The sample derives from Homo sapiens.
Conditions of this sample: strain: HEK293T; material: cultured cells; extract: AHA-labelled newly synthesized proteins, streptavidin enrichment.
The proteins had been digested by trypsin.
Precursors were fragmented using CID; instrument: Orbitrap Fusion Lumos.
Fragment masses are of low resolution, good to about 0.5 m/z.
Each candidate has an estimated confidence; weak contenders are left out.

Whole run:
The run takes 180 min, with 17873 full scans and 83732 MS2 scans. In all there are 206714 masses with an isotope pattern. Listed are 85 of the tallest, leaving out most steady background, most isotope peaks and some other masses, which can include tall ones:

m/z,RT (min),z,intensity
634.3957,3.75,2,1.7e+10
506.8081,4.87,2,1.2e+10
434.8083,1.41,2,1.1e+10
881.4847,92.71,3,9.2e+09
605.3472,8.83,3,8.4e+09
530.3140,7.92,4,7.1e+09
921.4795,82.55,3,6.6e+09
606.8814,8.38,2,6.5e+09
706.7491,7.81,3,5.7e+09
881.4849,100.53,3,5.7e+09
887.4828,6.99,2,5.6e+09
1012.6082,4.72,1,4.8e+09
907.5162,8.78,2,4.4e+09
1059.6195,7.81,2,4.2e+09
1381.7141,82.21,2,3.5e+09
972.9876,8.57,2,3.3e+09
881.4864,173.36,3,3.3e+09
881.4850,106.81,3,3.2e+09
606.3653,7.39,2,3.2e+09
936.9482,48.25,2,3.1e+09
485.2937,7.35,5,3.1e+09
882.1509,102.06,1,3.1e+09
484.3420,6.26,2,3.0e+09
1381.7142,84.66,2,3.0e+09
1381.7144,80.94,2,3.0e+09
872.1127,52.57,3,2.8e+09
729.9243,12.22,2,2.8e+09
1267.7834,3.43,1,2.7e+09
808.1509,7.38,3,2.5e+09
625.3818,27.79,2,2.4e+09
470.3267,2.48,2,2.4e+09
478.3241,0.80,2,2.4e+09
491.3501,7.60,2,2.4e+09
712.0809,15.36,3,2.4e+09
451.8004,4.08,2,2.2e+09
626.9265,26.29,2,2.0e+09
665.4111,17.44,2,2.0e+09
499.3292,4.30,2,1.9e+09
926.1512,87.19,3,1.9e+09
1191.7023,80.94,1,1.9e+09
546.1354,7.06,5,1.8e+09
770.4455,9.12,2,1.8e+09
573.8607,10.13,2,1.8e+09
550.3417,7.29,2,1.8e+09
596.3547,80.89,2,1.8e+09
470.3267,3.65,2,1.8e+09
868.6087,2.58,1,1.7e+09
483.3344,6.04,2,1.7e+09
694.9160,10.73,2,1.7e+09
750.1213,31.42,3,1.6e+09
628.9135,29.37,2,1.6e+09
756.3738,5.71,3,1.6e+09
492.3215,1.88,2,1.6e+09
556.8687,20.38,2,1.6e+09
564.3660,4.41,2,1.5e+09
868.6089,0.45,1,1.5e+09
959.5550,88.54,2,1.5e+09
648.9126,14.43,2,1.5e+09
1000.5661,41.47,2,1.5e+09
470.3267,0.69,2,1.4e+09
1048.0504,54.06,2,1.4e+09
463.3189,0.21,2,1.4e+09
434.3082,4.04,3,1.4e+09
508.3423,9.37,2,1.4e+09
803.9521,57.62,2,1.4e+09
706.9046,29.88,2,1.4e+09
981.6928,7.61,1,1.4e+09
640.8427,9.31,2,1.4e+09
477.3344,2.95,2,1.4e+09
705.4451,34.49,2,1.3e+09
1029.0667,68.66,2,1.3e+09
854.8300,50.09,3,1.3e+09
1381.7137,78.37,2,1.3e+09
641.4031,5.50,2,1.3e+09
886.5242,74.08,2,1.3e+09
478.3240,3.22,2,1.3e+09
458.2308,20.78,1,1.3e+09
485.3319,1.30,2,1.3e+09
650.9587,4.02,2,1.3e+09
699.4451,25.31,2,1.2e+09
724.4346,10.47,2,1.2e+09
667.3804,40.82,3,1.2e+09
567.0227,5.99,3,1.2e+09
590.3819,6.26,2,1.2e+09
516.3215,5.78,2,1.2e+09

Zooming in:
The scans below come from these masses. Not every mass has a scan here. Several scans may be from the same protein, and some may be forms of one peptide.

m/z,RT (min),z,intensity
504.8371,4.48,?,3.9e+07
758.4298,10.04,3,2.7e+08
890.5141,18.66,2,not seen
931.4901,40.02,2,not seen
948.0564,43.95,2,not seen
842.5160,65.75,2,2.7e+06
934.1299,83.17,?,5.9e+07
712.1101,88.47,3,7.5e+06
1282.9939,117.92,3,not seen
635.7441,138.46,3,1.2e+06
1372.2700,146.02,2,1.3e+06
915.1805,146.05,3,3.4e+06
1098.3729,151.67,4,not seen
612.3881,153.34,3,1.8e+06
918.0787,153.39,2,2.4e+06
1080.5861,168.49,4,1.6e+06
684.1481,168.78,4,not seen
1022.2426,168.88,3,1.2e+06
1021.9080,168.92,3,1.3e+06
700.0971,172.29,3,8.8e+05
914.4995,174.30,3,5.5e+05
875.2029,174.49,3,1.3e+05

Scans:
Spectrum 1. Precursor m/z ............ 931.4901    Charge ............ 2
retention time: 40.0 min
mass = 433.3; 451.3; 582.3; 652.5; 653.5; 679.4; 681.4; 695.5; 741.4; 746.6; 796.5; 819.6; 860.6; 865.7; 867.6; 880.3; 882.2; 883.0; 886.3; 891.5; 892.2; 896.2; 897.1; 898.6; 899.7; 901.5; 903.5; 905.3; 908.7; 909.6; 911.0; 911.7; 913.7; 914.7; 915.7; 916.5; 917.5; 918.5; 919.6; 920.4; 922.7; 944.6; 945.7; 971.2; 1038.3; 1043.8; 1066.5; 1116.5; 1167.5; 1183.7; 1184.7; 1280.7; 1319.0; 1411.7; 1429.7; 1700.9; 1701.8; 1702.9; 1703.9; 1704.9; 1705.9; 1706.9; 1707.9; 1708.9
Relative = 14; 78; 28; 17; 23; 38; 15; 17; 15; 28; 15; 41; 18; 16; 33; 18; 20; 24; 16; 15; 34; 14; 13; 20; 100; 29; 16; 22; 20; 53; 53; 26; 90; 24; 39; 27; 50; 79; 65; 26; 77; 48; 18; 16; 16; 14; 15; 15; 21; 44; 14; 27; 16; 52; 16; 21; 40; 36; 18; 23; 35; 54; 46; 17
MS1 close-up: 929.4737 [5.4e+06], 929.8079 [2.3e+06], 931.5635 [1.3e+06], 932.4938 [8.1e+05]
Peptide: [+304.2071]-QMDSNWTLMK[+304.2071] [99%]
Annotation:
- 451.3: y1 +K[+304.2071]
- 582.3: y2 +M
- 695.5: y3 +L
- 796.5: y4 +T
- 1183.7: y7 +SNW
- 1429.7: y9 +MD
- 679.4: b3 +[+304.2071]-QMD
- 880.3: b5 +SN
- 1066.5: b6 +W
- 1167.5: b7 +T
- 1280.7: b8 +L
- 1411.7: b9 +M
- 433.3: b1 or y1-H2O
- 922.7: precursor-H2O++
- 1184.7: y7 13C

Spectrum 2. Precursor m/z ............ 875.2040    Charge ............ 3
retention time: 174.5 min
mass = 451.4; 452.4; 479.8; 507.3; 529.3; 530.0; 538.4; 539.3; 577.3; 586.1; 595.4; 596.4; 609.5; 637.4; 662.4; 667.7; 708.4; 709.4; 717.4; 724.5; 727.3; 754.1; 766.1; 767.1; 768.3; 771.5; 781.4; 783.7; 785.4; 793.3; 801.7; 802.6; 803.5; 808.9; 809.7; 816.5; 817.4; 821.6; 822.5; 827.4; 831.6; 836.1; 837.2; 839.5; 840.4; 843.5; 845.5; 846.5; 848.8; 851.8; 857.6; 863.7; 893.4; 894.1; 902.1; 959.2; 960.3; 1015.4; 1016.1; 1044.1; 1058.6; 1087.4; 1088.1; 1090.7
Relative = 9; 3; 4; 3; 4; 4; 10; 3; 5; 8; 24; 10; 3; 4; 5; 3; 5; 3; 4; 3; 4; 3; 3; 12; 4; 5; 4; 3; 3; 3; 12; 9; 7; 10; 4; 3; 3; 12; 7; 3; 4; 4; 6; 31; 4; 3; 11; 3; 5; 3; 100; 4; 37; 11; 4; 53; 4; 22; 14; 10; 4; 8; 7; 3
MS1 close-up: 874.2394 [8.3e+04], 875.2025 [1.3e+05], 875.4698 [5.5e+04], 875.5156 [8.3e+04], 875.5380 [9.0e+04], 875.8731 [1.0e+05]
Peptide: [+304.2071]-IGEVALAVIFDVASIILGSK[+304.2071] [90%]
Annotation:
- 451.4: y1 +K[+304.2071]
- 538.4: y2 +S
- 595.4: y3 +G
- 708.4: y4 +L
- 821.6: y5 +I
- 845.5: b14++
- 902.1: b15++ +I
- 1015.4: b17++ +IL
- 577.3: y3-H2O
- 893.4: b15-H2O++
- 452.4: y1 13C
- 539.3: y2 13C
- 596.4: y3 13C
- 822.5: y5 13C

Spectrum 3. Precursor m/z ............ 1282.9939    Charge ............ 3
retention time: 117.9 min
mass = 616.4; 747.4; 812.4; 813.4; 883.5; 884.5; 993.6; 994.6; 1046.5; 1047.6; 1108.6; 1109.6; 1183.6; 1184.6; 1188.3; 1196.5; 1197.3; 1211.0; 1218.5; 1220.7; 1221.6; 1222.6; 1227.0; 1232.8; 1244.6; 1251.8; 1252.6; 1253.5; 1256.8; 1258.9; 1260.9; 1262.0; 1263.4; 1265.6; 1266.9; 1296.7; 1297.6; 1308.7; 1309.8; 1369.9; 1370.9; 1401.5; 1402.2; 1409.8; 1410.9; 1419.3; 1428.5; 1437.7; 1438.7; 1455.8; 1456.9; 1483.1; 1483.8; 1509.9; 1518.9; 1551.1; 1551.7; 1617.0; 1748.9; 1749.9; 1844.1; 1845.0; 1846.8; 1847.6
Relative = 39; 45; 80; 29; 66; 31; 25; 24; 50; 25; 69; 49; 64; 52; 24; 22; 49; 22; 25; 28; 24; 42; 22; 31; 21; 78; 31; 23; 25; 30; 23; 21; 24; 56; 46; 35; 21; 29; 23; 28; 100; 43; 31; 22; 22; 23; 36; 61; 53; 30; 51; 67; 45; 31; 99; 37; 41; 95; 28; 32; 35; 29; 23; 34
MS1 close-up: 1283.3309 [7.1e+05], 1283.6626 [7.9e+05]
Peptide: [+304.2071]-QQADFVDLSFPTISSTGPNGAIIHYAPVPETNR [90%]
Annotation:
- 616.4: y5
- 812.4: y7 +PV
- 883.5: y8 +A
- 1046.5: y9 +Y
- 1183.6: y10 +H
- 1296.7: y11 +I
- 1409.8: y12 +I
- 1196.5: y23++
- 1551.1: y29++
- 747.4: b4
- 993.6: b6 +FV
- 1108.6: b7 +D
- 1308.7: b9 +LS
- 1455.8: b10 +F
- 1401.5: b24++
- 1483.1: b25++ +Y
- 1437.7: b10-H2O
- 1748.9: y16 or b13-H2O
- 813.4: y7 13C
- 884.5: y8 13C
- 1047.6: y9 13C
- 1109.6: b7 13C
- 1184.6: y10 13C
- 1297.6: y11 13C
- 1309.8: b9 13C
- 1410.9: y12 13C
- 1438.7: b10-H2O 13C

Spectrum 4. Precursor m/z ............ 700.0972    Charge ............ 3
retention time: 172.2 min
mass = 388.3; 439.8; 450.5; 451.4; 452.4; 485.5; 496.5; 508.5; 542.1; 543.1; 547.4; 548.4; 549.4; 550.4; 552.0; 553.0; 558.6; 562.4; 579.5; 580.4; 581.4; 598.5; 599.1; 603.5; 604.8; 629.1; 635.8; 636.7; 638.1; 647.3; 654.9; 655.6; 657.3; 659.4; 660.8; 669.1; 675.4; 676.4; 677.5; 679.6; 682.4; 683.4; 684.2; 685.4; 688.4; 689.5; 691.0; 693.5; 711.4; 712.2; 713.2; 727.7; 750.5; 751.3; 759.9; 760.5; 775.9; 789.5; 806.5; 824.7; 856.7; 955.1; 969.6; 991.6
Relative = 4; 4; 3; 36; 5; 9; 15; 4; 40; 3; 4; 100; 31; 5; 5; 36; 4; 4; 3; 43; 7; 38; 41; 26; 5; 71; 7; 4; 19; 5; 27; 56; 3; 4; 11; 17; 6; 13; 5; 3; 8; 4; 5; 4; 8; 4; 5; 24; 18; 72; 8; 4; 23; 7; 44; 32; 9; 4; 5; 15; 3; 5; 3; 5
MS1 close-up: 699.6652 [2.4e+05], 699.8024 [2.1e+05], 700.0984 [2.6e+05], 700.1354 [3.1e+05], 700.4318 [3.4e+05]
Peptide: [+304.2071]-NFIQAILTSLIEK[+304.2071] [98%]
Annotation:
- 451.4: y1 +K[+304.2071]
- 580.4: y2 +E
- 693.5: y3 +I
- 806.5: y4 +L
- 679.6: b3 +[+304.2071]-NFI
- 991.6: b6 +QAI
- 496.5: b6++
- 553.0: b7++ +L
- 603.5: b8++ +T
- 759.9: b11++ +SLI
- 824.7: b12++ +E
- 562.4: y2-H2O
- 676.4: y3-NH3
- 548.4: b2-H2O
- 452.4: y1 13C
- 549.4: b2-H2O 13C
- 581.4: y2 13C
- 677.5: y3-NH3 13C

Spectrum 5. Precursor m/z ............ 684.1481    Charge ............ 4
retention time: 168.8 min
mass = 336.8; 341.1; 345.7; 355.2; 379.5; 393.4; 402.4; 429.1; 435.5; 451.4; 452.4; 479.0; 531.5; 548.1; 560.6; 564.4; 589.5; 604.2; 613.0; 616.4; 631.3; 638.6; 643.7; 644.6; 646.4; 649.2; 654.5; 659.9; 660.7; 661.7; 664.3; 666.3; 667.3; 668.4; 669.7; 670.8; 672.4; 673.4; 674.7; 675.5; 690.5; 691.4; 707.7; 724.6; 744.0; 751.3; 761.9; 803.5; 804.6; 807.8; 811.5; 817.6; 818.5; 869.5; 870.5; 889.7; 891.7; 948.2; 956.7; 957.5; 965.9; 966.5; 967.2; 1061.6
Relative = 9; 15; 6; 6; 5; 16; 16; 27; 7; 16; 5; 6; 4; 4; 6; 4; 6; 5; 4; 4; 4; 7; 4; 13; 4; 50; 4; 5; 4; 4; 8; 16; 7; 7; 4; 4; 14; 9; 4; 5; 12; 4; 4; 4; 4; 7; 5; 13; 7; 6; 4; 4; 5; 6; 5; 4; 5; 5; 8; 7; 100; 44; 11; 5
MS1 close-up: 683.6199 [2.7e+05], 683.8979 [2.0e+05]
Peptide: [+304.2071]-GLNTIPLFVQLLYSPIENIQR via the M+1 peak [75%]; else [+304.2071]-GLNTIPLFVQLLYSPIEN[+0.9840]IQR [10%]; else other [15%]
A deamidated peptide is hard to tell from a heavier isotope of the unmodified one.
Annotation (first sequence):
- 869.5: y7
- 956.7: y8 +S
- 965.9: y16++
- 589.5: b3 +[+304.2071]-GLN
- 690.5: b4 +T
- 803.5: b5 +I
- 402.4: b5++
- 672.4: b4-H2O
- 691.4: b4 13C
- 804.6: b5 13C

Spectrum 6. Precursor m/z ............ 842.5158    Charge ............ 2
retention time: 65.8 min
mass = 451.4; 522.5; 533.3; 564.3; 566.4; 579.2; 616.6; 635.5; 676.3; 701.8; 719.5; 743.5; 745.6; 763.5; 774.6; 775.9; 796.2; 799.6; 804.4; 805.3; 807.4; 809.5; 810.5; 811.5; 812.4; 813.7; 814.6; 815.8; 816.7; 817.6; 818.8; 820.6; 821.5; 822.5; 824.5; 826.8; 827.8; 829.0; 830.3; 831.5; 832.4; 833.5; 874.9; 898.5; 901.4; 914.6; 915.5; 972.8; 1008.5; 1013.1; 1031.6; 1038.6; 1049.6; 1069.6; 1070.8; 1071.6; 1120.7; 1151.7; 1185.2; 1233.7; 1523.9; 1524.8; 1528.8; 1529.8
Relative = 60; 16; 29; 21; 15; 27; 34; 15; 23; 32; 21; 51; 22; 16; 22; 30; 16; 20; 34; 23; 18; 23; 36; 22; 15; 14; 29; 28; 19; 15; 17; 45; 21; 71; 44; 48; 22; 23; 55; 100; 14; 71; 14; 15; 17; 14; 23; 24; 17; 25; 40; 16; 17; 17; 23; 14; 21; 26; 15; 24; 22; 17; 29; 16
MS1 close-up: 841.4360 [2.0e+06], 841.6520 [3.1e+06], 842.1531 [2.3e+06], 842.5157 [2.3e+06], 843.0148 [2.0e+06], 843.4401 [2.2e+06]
Peptide: [+304.2071]-LDLQFQAIK[+304.2071] [99%]
Annotation:
- 451.4: y1 +K[+304.2071]
- 564.3: y2 +I
- 635.5: y3 +A
- 763.5: y4 +Q
- 1038.6: y6 +QF
- 1151.7: y7 +L
- 533.3: b2 +[+304.2071]-LD
- 774.6: b4 +LQ
- 1049.6: b6 +FQ
- 1120.7: b7 +A
- 1233.7: b8 +I
- 1031.6: b6-H2O
- 833.5: precursor-H2O++

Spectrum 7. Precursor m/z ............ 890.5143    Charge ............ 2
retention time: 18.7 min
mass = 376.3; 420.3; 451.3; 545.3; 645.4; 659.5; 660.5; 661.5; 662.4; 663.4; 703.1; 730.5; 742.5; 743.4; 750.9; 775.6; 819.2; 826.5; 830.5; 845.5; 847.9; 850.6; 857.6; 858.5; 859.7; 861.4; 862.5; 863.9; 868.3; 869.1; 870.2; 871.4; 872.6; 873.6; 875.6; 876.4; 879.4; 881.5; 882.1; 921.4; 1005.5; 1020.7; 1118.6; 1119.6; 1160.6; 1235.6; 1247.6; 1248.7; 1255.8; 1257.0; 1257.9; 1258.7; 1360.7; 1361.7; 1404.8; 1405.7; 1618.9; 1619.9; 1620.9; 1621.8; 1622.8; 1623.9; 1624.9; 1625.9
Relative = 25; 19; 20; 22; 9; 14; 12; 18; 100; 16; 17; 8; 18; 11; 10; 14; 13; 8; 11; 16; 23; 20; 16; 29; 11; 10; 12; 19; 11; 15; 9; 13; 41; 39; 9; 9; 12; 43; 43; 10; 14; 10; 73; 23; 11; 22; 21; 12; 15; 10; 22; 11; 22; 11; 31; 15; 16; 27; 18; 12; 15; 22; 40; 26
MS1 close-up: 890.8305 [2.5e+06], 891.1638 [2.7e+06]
Peptide: [+304.2071]-APGEAQFIPNK[+304.2071] [99%]
Annotation:
- 451.3: y1 +K[+304.2071]
- 662.4: y3 +PN
- 775.6: y4 +I
- 1404.8: y10
- 703.1: y10++
- 376.3: b1 +[+304.2071]-A
- 659.5: b4 +PGE
- 730.5: b5 +A
- 858.5: b6 +Q
- 1005.5: b7 +F
- 1118.6: b8 +I
- 645.4: y3-NH3 or y9-H2O++
- 881.5: precursor-H2O++
- 663.4: y3 13C
- 859.7: b6 13C
- 1119.6: b8 13C
- 1405.7: y10 13C

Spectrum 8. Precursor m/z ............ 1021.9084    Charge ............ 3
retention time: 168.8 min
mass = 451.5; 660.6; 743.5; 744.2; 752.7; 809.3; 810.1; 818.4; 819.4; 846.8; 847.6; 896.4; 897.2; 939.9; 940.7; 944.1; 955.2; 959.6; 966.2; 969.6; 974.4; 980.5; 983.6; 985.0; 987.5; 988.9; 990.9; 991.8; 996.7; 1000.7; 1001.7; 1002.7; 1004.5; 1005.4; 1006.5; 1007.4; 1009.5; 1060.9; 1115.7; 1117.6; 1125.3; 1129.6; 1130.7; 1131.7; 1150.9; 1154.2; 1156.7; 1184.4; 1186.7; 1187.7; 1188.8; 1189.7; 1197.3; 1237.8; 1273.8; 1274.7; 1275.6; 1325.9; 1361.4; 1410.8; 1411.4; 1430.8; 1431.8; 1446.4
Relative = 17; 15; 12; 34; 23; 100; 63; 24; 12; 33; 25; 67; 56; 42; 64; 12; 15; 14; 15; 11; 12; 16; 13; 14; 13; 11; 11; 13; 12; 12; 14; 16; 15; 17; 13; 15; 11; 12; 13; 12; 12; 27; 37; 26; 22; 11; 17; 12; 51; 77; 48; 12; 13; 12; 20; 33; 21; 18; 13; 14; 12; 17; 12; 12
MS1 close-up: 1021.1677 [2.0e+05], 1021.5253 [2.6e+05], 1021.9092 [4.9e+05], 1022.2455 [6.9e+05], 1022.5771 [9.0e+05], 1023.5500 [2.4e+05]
Peptide: [+304.2071]-LTPNISEFLTTIGVSGPLTASMIAVAR [60%]; else other [40%]
Annotation:
- 818.4: y8
- 1129.6: y11 +PLT
- 1186.7: y12 +G
- 1273.8: y13 +S
- 846.8: b13++
- 896.4: b14++ +V
- 939.9: b15++ +S
- 660.6: y6 or b9++
- 819.4: y8 13C

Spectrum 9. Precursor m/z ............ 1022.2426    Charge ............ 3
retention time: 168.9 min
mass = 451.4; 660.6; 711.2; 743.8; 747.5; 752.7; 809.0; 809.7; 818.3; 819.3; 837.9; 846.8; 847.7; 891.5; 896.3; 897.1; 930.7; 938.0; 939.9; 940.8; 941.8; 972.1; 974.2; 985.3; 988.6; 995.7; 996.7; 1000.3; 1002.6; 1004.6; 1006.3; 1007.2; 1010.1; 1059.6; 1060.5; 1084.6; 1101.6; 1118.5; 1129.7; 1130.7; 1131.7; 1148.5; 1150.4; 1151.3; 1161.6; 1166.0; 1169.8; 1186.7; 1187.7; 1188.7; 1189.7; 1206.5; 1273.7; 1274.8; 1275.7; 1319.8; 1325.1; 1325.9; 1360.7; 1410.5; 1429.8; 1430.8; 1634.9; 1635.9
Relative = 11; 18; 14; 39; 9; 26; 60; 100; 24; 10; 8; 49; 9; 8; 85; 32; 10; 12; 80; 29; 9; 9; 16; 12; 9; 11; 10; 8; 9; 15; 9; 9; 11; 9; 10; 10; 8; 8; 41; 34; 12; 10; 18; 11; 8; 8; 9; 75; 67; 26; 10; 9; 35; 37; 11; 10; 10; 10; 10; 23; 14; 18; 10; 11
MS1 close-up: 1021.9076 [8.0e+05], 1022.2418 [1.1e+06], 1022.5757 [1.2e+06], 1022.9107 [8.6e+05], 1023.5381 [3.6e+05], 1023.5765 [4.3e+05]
Peptide: [+304.2071]-LTPNISEFLTTIGVSGPLTASMIAVAR via the M+1 peak [85%]; else other [15%]
Annotation:
- 747.5: y7
- 818.3: y8 +A
- 1129.7: y11 +PLT
- 1186.7: y12 +G
- 1429.8: y15 +GVS
- 1059.6: b7
- 1206.5: b8 +F
- 1319.8: b9 +L
- 1634.9: b12 +TTI
- 846.8: b13++ +G
- 896.3: b14++ +V
- 939.9: b15++ +S
- 1325.1: b23++
- 1360.7: b24++ +A
- 660.6: b9++ or y6
- 930.7: b15-H2O++ or b6
- 1273.7: y13 or y25++
- 819.3: y8 13C
- 1130.7: y11 13C
- 1187.7: y12 13C
- 1635.9: b12 13C

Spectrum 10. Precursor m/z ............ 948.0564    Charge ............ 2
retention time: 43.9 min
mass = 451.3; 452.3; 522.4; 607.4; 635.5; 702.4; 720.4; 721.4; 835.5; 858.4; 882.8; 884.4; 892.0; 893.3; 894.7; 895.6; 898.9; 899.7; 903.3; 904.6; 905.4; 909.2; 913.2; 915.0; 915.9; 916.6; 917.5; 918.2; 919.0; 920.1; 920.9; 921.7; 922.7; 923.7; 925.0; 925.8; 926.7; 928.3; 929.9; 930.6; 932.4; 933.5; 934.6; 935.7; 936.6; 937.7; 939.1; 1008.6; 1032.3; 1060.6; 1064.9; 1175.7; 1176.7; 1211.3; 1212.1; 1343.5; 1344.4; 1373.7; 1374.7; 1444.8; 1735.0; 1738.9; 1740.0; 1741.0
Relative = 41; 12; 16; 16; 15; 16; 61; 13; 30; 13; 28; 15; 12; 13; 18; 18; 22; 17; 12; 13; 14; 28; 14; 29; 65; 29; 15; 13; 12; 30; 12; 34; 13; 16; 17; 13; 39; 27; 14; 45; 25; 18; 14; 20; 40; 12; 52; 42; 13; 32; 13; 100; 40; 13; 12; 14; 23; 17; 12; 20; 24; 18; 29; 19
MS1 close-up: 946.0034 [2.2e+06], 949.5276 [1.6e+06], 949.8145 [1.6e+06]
Peptide: [+304.2071]-SQSLPGADSLLAK[+304.2071] [99%]
Annotation:
- 451.3: y1 +K[+304.2071]
- 522.4: y2 +A
- 635.5: y3 +L
- 835.5: y5 +SL
- 1175.7: y9
- 607.4: b3 +[+304.2071]-SQS
- 720.4: b4 +L
- 1060.6: b8
- 1373.7: b11 +SLL
- 1444.8: b12 +A
- 702.4: b4-H2O
- 939.1: precursor-H2O++
- 452.3: y1 13C
- 721.4: b4 13C
- 1176.7: y9 13C
- 1374.7: b11 13C

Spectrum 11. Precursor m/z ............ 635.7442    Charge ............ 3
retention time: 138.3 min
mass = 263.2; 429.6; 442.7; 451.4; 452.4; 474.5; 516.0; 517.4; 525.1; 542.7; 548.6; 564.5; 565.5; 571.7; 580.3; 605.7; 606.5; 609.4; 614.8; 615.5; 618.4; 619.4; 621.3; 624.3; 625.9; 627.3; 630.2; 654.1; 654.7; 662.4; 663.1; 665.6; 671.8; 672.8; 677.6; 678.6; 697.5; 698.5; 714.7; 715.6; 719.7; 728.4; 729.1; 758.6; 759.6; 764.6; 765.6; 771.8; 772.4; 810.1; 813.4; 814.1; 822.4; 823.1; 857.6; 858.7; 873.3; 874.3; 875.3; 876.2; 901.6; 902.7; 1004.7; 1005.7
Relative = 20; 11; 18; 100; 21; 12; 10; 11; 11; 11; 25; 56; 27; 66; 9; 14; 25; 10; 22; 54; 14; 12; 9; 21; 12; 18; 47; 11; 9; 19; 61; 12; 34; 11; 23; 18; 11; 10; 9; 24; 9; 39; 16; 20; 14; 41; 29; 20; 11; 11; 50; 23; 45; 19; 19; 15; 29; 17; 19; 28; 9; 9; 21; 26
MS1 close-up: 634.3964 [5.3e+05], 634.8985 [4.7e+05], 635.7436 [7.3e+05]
Peptide: [+304.2071]-IVLQVFHSLLK[+304.2071] [99%]
Annotation:
- 564.5: y2 +LK[+304.2071]
- 677.6: y3 +L
- 764.6: y4 +S
- 901.6: y5 +H
- 525.1: y6++ +F
- 517.4: b2 +[+304.2071]-IV
- 758.6: b4 +LQ
- 857.6: b5 +V
- 429.6: b5++
- 1004.7: b6 +F
- 571.7: b7++ +H
- 614.8: b8++ +S
- 671.8: b9++ +L
- 728.4: b10++ +L
- 451.4: y1 or y5++
- 630.2: precursor-H2O+++
- 565.5: y2 13C

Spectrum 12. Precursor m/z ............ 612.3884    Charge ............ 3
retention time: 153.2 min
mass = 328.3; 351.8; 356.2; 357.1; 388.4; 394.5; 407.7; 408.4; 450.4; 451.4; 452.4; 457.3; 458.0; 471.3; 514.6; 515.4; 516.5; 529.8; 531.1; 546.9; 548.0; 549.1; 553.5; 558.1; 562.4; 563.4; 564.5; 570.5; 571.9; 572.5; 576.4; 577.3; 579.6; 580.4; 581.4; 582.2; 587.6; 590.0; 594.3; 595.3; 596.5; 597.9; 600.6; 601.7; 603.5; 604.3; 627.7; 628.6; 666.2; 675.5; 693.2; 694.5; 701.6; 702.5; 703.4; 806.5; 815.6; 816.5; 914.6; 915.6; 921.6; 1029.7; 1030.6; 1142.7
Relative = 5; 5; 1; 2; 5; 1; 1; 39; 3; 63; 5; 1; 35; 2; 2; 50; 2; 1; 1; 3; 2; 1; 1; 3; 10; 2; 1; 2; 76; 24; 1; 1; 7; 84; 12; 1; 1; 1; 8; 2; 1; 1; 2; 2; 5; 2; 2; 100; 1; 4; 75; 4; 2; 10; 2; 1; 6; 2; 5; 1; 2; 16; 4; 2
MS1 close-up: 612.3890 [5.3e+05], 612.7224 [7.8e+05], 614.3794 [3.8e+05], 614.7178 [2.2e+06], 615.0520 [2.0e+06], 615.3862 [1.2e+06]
Peptide: [+304.2071]-ALNVIVDLLEK[+304.2071] [99%]
Annotation:
- 451.4: y1 +K[+304.2071]
- 580.4: y2 +E
- 921.6: y5 +DLL
- 603.5: b3 +[+304.2071]-ALN
- 702.5: b4 +V
- 815.6: b5 +I
- 408.4: b5++
- 914.6: b6 +V
- 458.0: b6++
- 1029.7: b7 +D
- 515.4: b7++
- 1142.7: b8 +L
- 571.9: b8++
- 628.6: b9++ +L
- 693.2: b10++ +E
- 562.4: y2-H2O
- 675.5: y3-H2O
- 581.4: y2 13C
- 703.4: b4 13C
- 816.5: b5 13C
- 915.6: b6 13C
- 1030.6: b7 13C

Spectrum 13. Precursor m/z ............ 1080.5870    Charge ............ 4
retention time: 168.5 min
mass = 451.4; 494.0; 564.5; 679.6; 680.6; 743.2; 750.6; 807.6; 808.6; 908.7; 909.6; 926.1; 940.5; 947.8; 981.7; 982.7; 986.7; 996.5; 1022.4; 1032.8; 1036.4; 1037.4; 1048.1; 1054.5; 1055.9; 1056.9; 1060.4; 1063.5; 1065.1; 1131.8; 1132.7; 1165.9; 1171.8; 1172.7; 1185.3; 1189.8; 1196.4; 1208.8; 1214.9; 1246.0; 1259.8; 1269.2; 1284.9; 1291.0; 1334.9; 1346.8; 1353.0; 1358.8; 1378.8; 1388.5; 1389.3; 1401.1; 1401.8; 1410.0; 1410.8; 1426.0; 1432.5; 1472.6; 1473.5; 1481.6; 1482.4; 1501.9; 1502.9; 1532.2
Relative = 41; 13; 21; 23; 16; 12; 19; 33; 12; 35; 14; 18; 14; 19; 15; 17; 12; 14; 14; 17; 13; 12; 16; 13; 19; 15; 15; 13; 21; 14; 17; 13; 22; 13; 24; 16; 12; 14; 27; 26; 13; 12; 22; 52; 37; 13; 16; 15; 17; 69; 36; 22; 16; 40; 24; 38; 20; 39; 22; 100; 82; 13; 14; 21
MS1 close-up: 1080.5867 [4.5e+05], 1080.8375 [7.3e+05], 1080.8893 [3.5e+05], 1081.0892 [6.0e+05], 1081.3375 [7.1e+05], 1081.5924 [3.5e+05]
Peptide: [+304.2071]-LEILNVLSDSLPLADDVDLQHVASVTDSFTGADLK[+304.2071] [90%]
Annotation:
- 451.4: y1 +K[+304.2071]
- 564.5: y2 +L
- 679.6: y3 +D
- 750.6: y4 +A
- 807.6: y5 +G
- 908.7: y6 +T
- 1358.8: y10
- 1269.2: y21++
- 1410.0: y24++ +PLA
- 986.7: b6
- 1353.0: b22++
- 1388.5: b23++ +A
- 1481.6: b25++ +SV
- 1532.2: b26++ +T
- 1472.6: b25-H2O++
- 808.6: y5 13C
- 909.6: y6 13C

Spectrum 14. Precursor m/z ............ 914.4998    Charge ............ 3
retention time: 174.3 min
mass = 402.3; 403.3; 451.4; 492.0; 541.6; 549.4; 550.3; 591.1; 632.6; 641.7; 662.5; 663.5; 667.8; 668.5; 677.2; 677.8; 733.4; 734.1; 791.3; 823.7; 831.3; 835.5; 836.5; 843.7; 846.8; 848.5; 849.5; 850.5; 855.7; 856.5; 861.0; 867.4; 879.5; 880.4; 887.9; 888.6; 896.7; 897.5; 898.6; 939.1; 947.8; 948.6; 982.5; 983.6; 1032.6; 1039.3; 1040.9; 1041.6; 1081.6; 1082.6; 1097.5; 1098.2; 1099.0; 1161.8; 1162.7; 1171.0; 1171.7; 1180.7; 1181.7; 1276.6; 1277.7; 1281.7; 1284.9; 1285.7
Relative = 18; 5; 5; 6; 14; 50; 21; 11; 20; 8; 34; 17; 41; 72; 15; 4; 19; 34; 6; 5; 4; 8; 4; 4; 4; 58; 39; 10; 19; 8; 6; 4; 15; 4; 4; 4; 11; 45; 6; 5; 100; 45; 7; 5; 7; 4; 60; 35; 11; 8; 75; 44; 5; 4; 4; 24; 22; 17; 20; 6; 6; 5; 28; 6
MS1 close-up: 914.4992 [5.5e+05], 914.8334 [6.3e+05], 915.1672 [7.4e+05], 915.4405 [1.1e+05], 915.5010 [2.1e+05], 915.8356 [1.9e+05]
Peptide: [+304.2071]-NVMWFVVTALDEIAWLFNLR [99%]
Annotation:
- 402.3: y3 +NLR
- 549.4: y4 +F
- 662.5: y5 +L
- 848.5: y6 +W
- 1032.6: y8 +IA
- 1276.6: y10 +DE
- 835.5: b4
- 982.5: b5 +F
- 1081.6: b6 +V
- 541.6: b6++
- 1180.7: b7 +V
- 591.1: b7++
- 1281.7: b8 +T
- 677.2: b9++ +A
- 733.4: b10++ +L
- 855.7: b12++ +DE
- 947.8: b14++ +IA
- 1040.9: b15++ +W
- 1097.5: b16++ +L
- 1171.0: b17++ +F
- 403.3: y3 13C
- 550.3: y4 13C
- 663.5: y5 13C
- 836.5: b4 13C
- 849.5: y6 13C
- 983.6: b5 13C
- 1082.6: b6 13C
- 1277.7: y10 13C

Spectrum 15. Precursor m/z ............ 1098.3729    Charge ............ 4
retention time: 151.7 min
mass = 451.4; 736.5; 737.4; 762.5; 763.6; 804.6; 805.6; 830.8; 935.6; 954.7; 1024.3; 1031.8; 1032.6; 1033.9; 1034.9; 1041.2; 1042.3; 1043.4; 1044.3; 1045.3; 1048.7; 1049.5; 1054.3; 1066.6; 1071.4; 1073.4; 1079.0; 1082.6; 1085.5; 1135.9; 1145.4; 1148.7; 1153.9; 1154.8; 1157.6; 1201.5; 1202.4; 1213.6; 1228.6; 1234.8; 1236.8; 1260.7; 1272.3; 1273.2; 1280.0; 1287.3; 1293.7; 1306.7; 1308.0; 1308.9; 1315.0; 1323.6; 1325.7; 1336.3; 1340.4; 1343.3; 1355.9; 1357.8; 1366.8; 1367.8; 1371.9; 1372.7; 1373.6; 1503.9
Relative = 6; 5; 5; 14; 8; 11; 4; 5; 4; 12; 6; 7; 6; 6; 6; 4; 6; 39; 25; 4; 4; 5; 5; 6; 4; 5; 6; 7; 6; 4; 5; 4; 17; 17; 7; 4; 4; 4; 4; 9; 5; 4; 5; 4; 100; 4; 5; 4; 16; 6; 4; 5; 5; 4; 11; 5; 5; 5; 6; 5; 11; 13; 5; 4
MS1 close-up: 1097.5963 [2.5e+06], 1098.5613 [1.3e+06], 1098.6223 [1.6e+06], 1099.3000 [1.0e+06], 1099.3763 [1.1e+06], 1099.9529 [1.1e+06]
Peptide: [+304.2071]-ESGLLPVGGQEPPAAATSLLLPIQSPEPSVITSSPLTK[+304.2071] [60%]; else [+304.2071]-HRLPPNSSTK[+304.2071]PPNAAK[+304.2071]PTSTSELQVPINSPRR [5%]; else other [35%]
More than one peptide fits the precursor and some of the fragments.
Annotation (first sequence):
- 451.4: y1 +K[+304.2071]
- 762.5: y4 +PLT
- 1043.4: y17++
- 804.6: b5
- 1371.9: b11
- 1153.9: b21++
- 1202.4: b22++ +P
- 763.6: y4 13C
- 805.6: b5 13C

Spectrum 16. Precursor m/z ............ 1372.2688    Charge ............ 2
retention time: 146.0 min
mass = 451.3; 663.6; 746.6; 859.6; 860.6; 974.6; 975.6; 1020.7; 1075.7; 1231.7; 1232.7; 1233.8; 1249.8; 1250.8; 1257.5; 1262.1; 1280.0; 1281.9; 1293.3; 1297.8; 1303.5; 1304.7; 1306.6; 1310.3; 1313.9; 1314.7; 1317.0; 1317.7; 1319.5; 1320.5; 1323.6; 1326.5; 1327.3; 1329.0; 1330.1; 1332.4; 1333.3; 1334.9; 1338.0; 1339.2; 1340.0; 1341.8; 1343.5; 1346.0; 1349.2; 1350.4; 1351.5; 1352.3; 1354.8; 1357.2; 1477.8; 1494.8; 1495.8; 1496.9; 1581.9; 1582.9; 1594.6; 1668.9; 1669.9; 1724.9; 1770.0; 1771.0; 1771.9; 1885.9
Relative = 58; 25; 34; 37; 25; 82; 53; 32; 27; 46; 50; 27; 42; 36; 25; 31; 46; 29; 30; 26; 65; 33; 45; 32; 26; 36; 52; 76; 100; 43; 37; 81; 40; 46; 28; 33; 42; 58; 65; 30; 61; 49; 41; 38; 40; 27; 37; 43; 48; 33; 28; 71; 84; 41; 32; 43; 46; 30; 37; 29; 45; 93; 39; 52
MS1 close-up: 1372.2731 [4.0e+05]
Peptide: [+304.2071]-ISQLLDTSSPTFELEDLVK[+304.2071] [99%]
Annotation:
- 451.3: y1 +K[+304.2071]
- 663.6: y3 +LV
- 1020.7: y6 +LED
- 1494.8: y10
- 1581.9: y11 +S
- 1668.9: y12 +S
- 1770.0: y13 +T
- 746.6: b4
- 859.6: b5 +L
- 974.6: b6 +D
- 1075.7: b7 +T
- 1249.8: b9 +SS
- 1477.8: y10-NH3
- 1231.7: b9-H2O
- 860.6: b5 13C
- 975.6: b6 13C
- 1250.8: b9 13C
- 1669.9: y12 13C

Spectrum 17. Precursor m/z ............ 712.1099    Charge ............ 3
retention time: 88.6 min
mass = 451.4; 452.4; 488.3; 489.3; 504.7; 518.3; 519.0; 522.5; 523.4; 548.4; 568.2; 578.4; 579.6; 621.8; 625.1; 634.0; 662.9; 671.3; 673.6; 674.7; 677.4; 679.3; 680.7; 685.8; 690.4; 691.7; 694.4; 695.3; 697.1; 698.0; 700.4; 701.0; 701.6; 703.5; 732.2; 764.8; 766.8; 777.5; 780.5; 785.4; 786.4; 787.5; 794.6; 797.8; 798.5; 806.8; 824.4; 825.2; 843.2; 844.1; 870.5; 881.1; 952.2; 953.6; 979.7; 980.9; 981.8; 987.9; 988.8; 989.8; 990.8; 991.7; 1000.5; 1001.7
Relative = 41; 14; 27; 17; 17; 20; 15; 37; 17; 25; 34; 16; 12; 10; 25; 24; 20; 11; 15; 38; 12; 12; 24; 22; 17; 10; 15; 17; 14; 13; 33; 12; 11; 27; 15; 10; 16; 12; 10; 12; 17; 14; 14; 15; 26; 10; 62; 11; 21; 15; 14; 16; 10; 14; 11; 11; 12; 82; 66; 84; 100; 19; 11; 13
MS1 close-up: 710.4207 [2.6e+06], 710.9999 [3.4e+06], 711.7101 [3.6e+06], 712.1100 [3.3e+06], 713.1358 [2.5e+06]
Peptide: [+304.2071]-K[+304.2071]QGLVNVALDILSR [90%]
Annotation:
- 488.3: y4
- 1000.5: y9
- 568.2: b5++
- 625.1: b6++ +N
- 674.7: b7++ +V
- 766.8: b9++ +AL
- 824.4: b10++ +D

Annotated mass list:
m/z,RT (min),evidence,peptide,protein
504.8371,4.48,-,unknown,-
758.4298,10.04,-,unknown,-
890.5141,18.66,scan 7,[+304.2071]-APGEAQFIPNK[+304.2071],TRRAP
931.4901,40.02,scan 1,[+304.2071]-QMDSNWTLMK[+304.2071],XPNPEP1
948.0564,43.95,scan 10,[+304.2071]-SQSLPGADSLLAK[+304.2071],TRRAP
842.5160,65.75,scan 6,[+304.2071]-LDLQFQAIK[+304.2071],TRRAP
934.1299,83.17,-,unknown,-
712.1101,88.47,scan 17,[+304.2071]-K[+304.2071]QGLVNVALDILSR,TRRAP
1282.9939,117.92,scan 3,[+304.2071]-QQADFVDLSFPTISSTGPNGAIIHYAPVPETNR,XPNPEP1
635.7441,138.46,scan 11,[+304.2071]-IVLQVFHSLLK[+304.2071],TRRAP
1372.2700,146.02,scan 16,[+304.2071]-ISQLLDTSSPTFELEDLVK[+304.2071],SCRN3
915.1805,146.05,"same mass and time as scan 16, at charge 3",[+304.2071]-ISQLLDTSSPTFELEDLVK[+304.2071],SCRN3
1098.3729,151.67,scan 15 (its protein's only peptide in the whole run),[+304.2071]-ESGLLPVGGQEPPAAATSLLLPIQSPEPSVITSSPLTK[+304.2071] (uncertain),"DCP1B, if the peptide is right (rests on one peptide)"
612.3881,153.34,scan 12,[+304.2071]-ALNVIVDLLEK[+304.2071],SCRN3
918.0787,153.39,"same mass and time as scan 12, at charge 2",[+304.2071]-ALNVIVDLLEK[+304.2071],SCRN3
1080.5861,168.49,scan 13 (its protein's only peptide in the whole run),[+304.2071]-LEILNVLSDSLPLADDVDLQHVASVTDSFTGADLK[+304.2071],PEX1 (rests on one peptide)
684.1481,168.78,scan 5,[+304.2071]-GLNTIPLFVQLLYSPIENIQR via the M+1 peak (uncertain),"CTNNB1, if the peptide is right"
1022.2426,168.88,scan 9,[+304.2071]-LTPNISEFLTTIGVSGPLTASMIAVAR via the M+1 peak,TRRAP
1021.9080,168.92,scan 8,[+304.2071]-LTPNISEFLTTIGVSGPLTASMIAVAR (uncertain),"TRRAP, if the peptide is right"
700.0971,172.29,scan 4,[+304.2071]-NFIQAILTSLIEK[+304.2071],TRRAP
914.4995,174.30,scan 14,[+304.2071]-NVMWFVVTALDEIAWLFNLR,XPNPEP1
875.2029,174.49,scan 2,[+304.2071]-IGEVALAVIFDVASIILGSK[+304.2071],TRRAP

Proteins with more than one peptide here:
- Scans 1, 3 and 14: 3 peptides of Xaa-Pro aminopeptidase 1 (XPNPEP1, Q9NQW7). These scans cover residues 85-94, 193-212 and 372-404 of its 623 residues.
- Scans 2, 4, 6, 7, 9, 10, 11 and 17: 8 peptides of Transformation/transcription domain-associated protein (TRRAP, Q9Y4A5). These scans cover residues 569-579, 1110-1129, 1636-1644, 1900-1910, 2075-2087, 2345-2357, 3050-3063 and 3731-3757 of its 3859 residues. Scan 8 may belong here too.
- Scans 12 and 16: 2 peptides of Secernin-3 (SCRN3, Q0VDG4). These scans cover residues 126-136 and 318-336 of its 424 residues.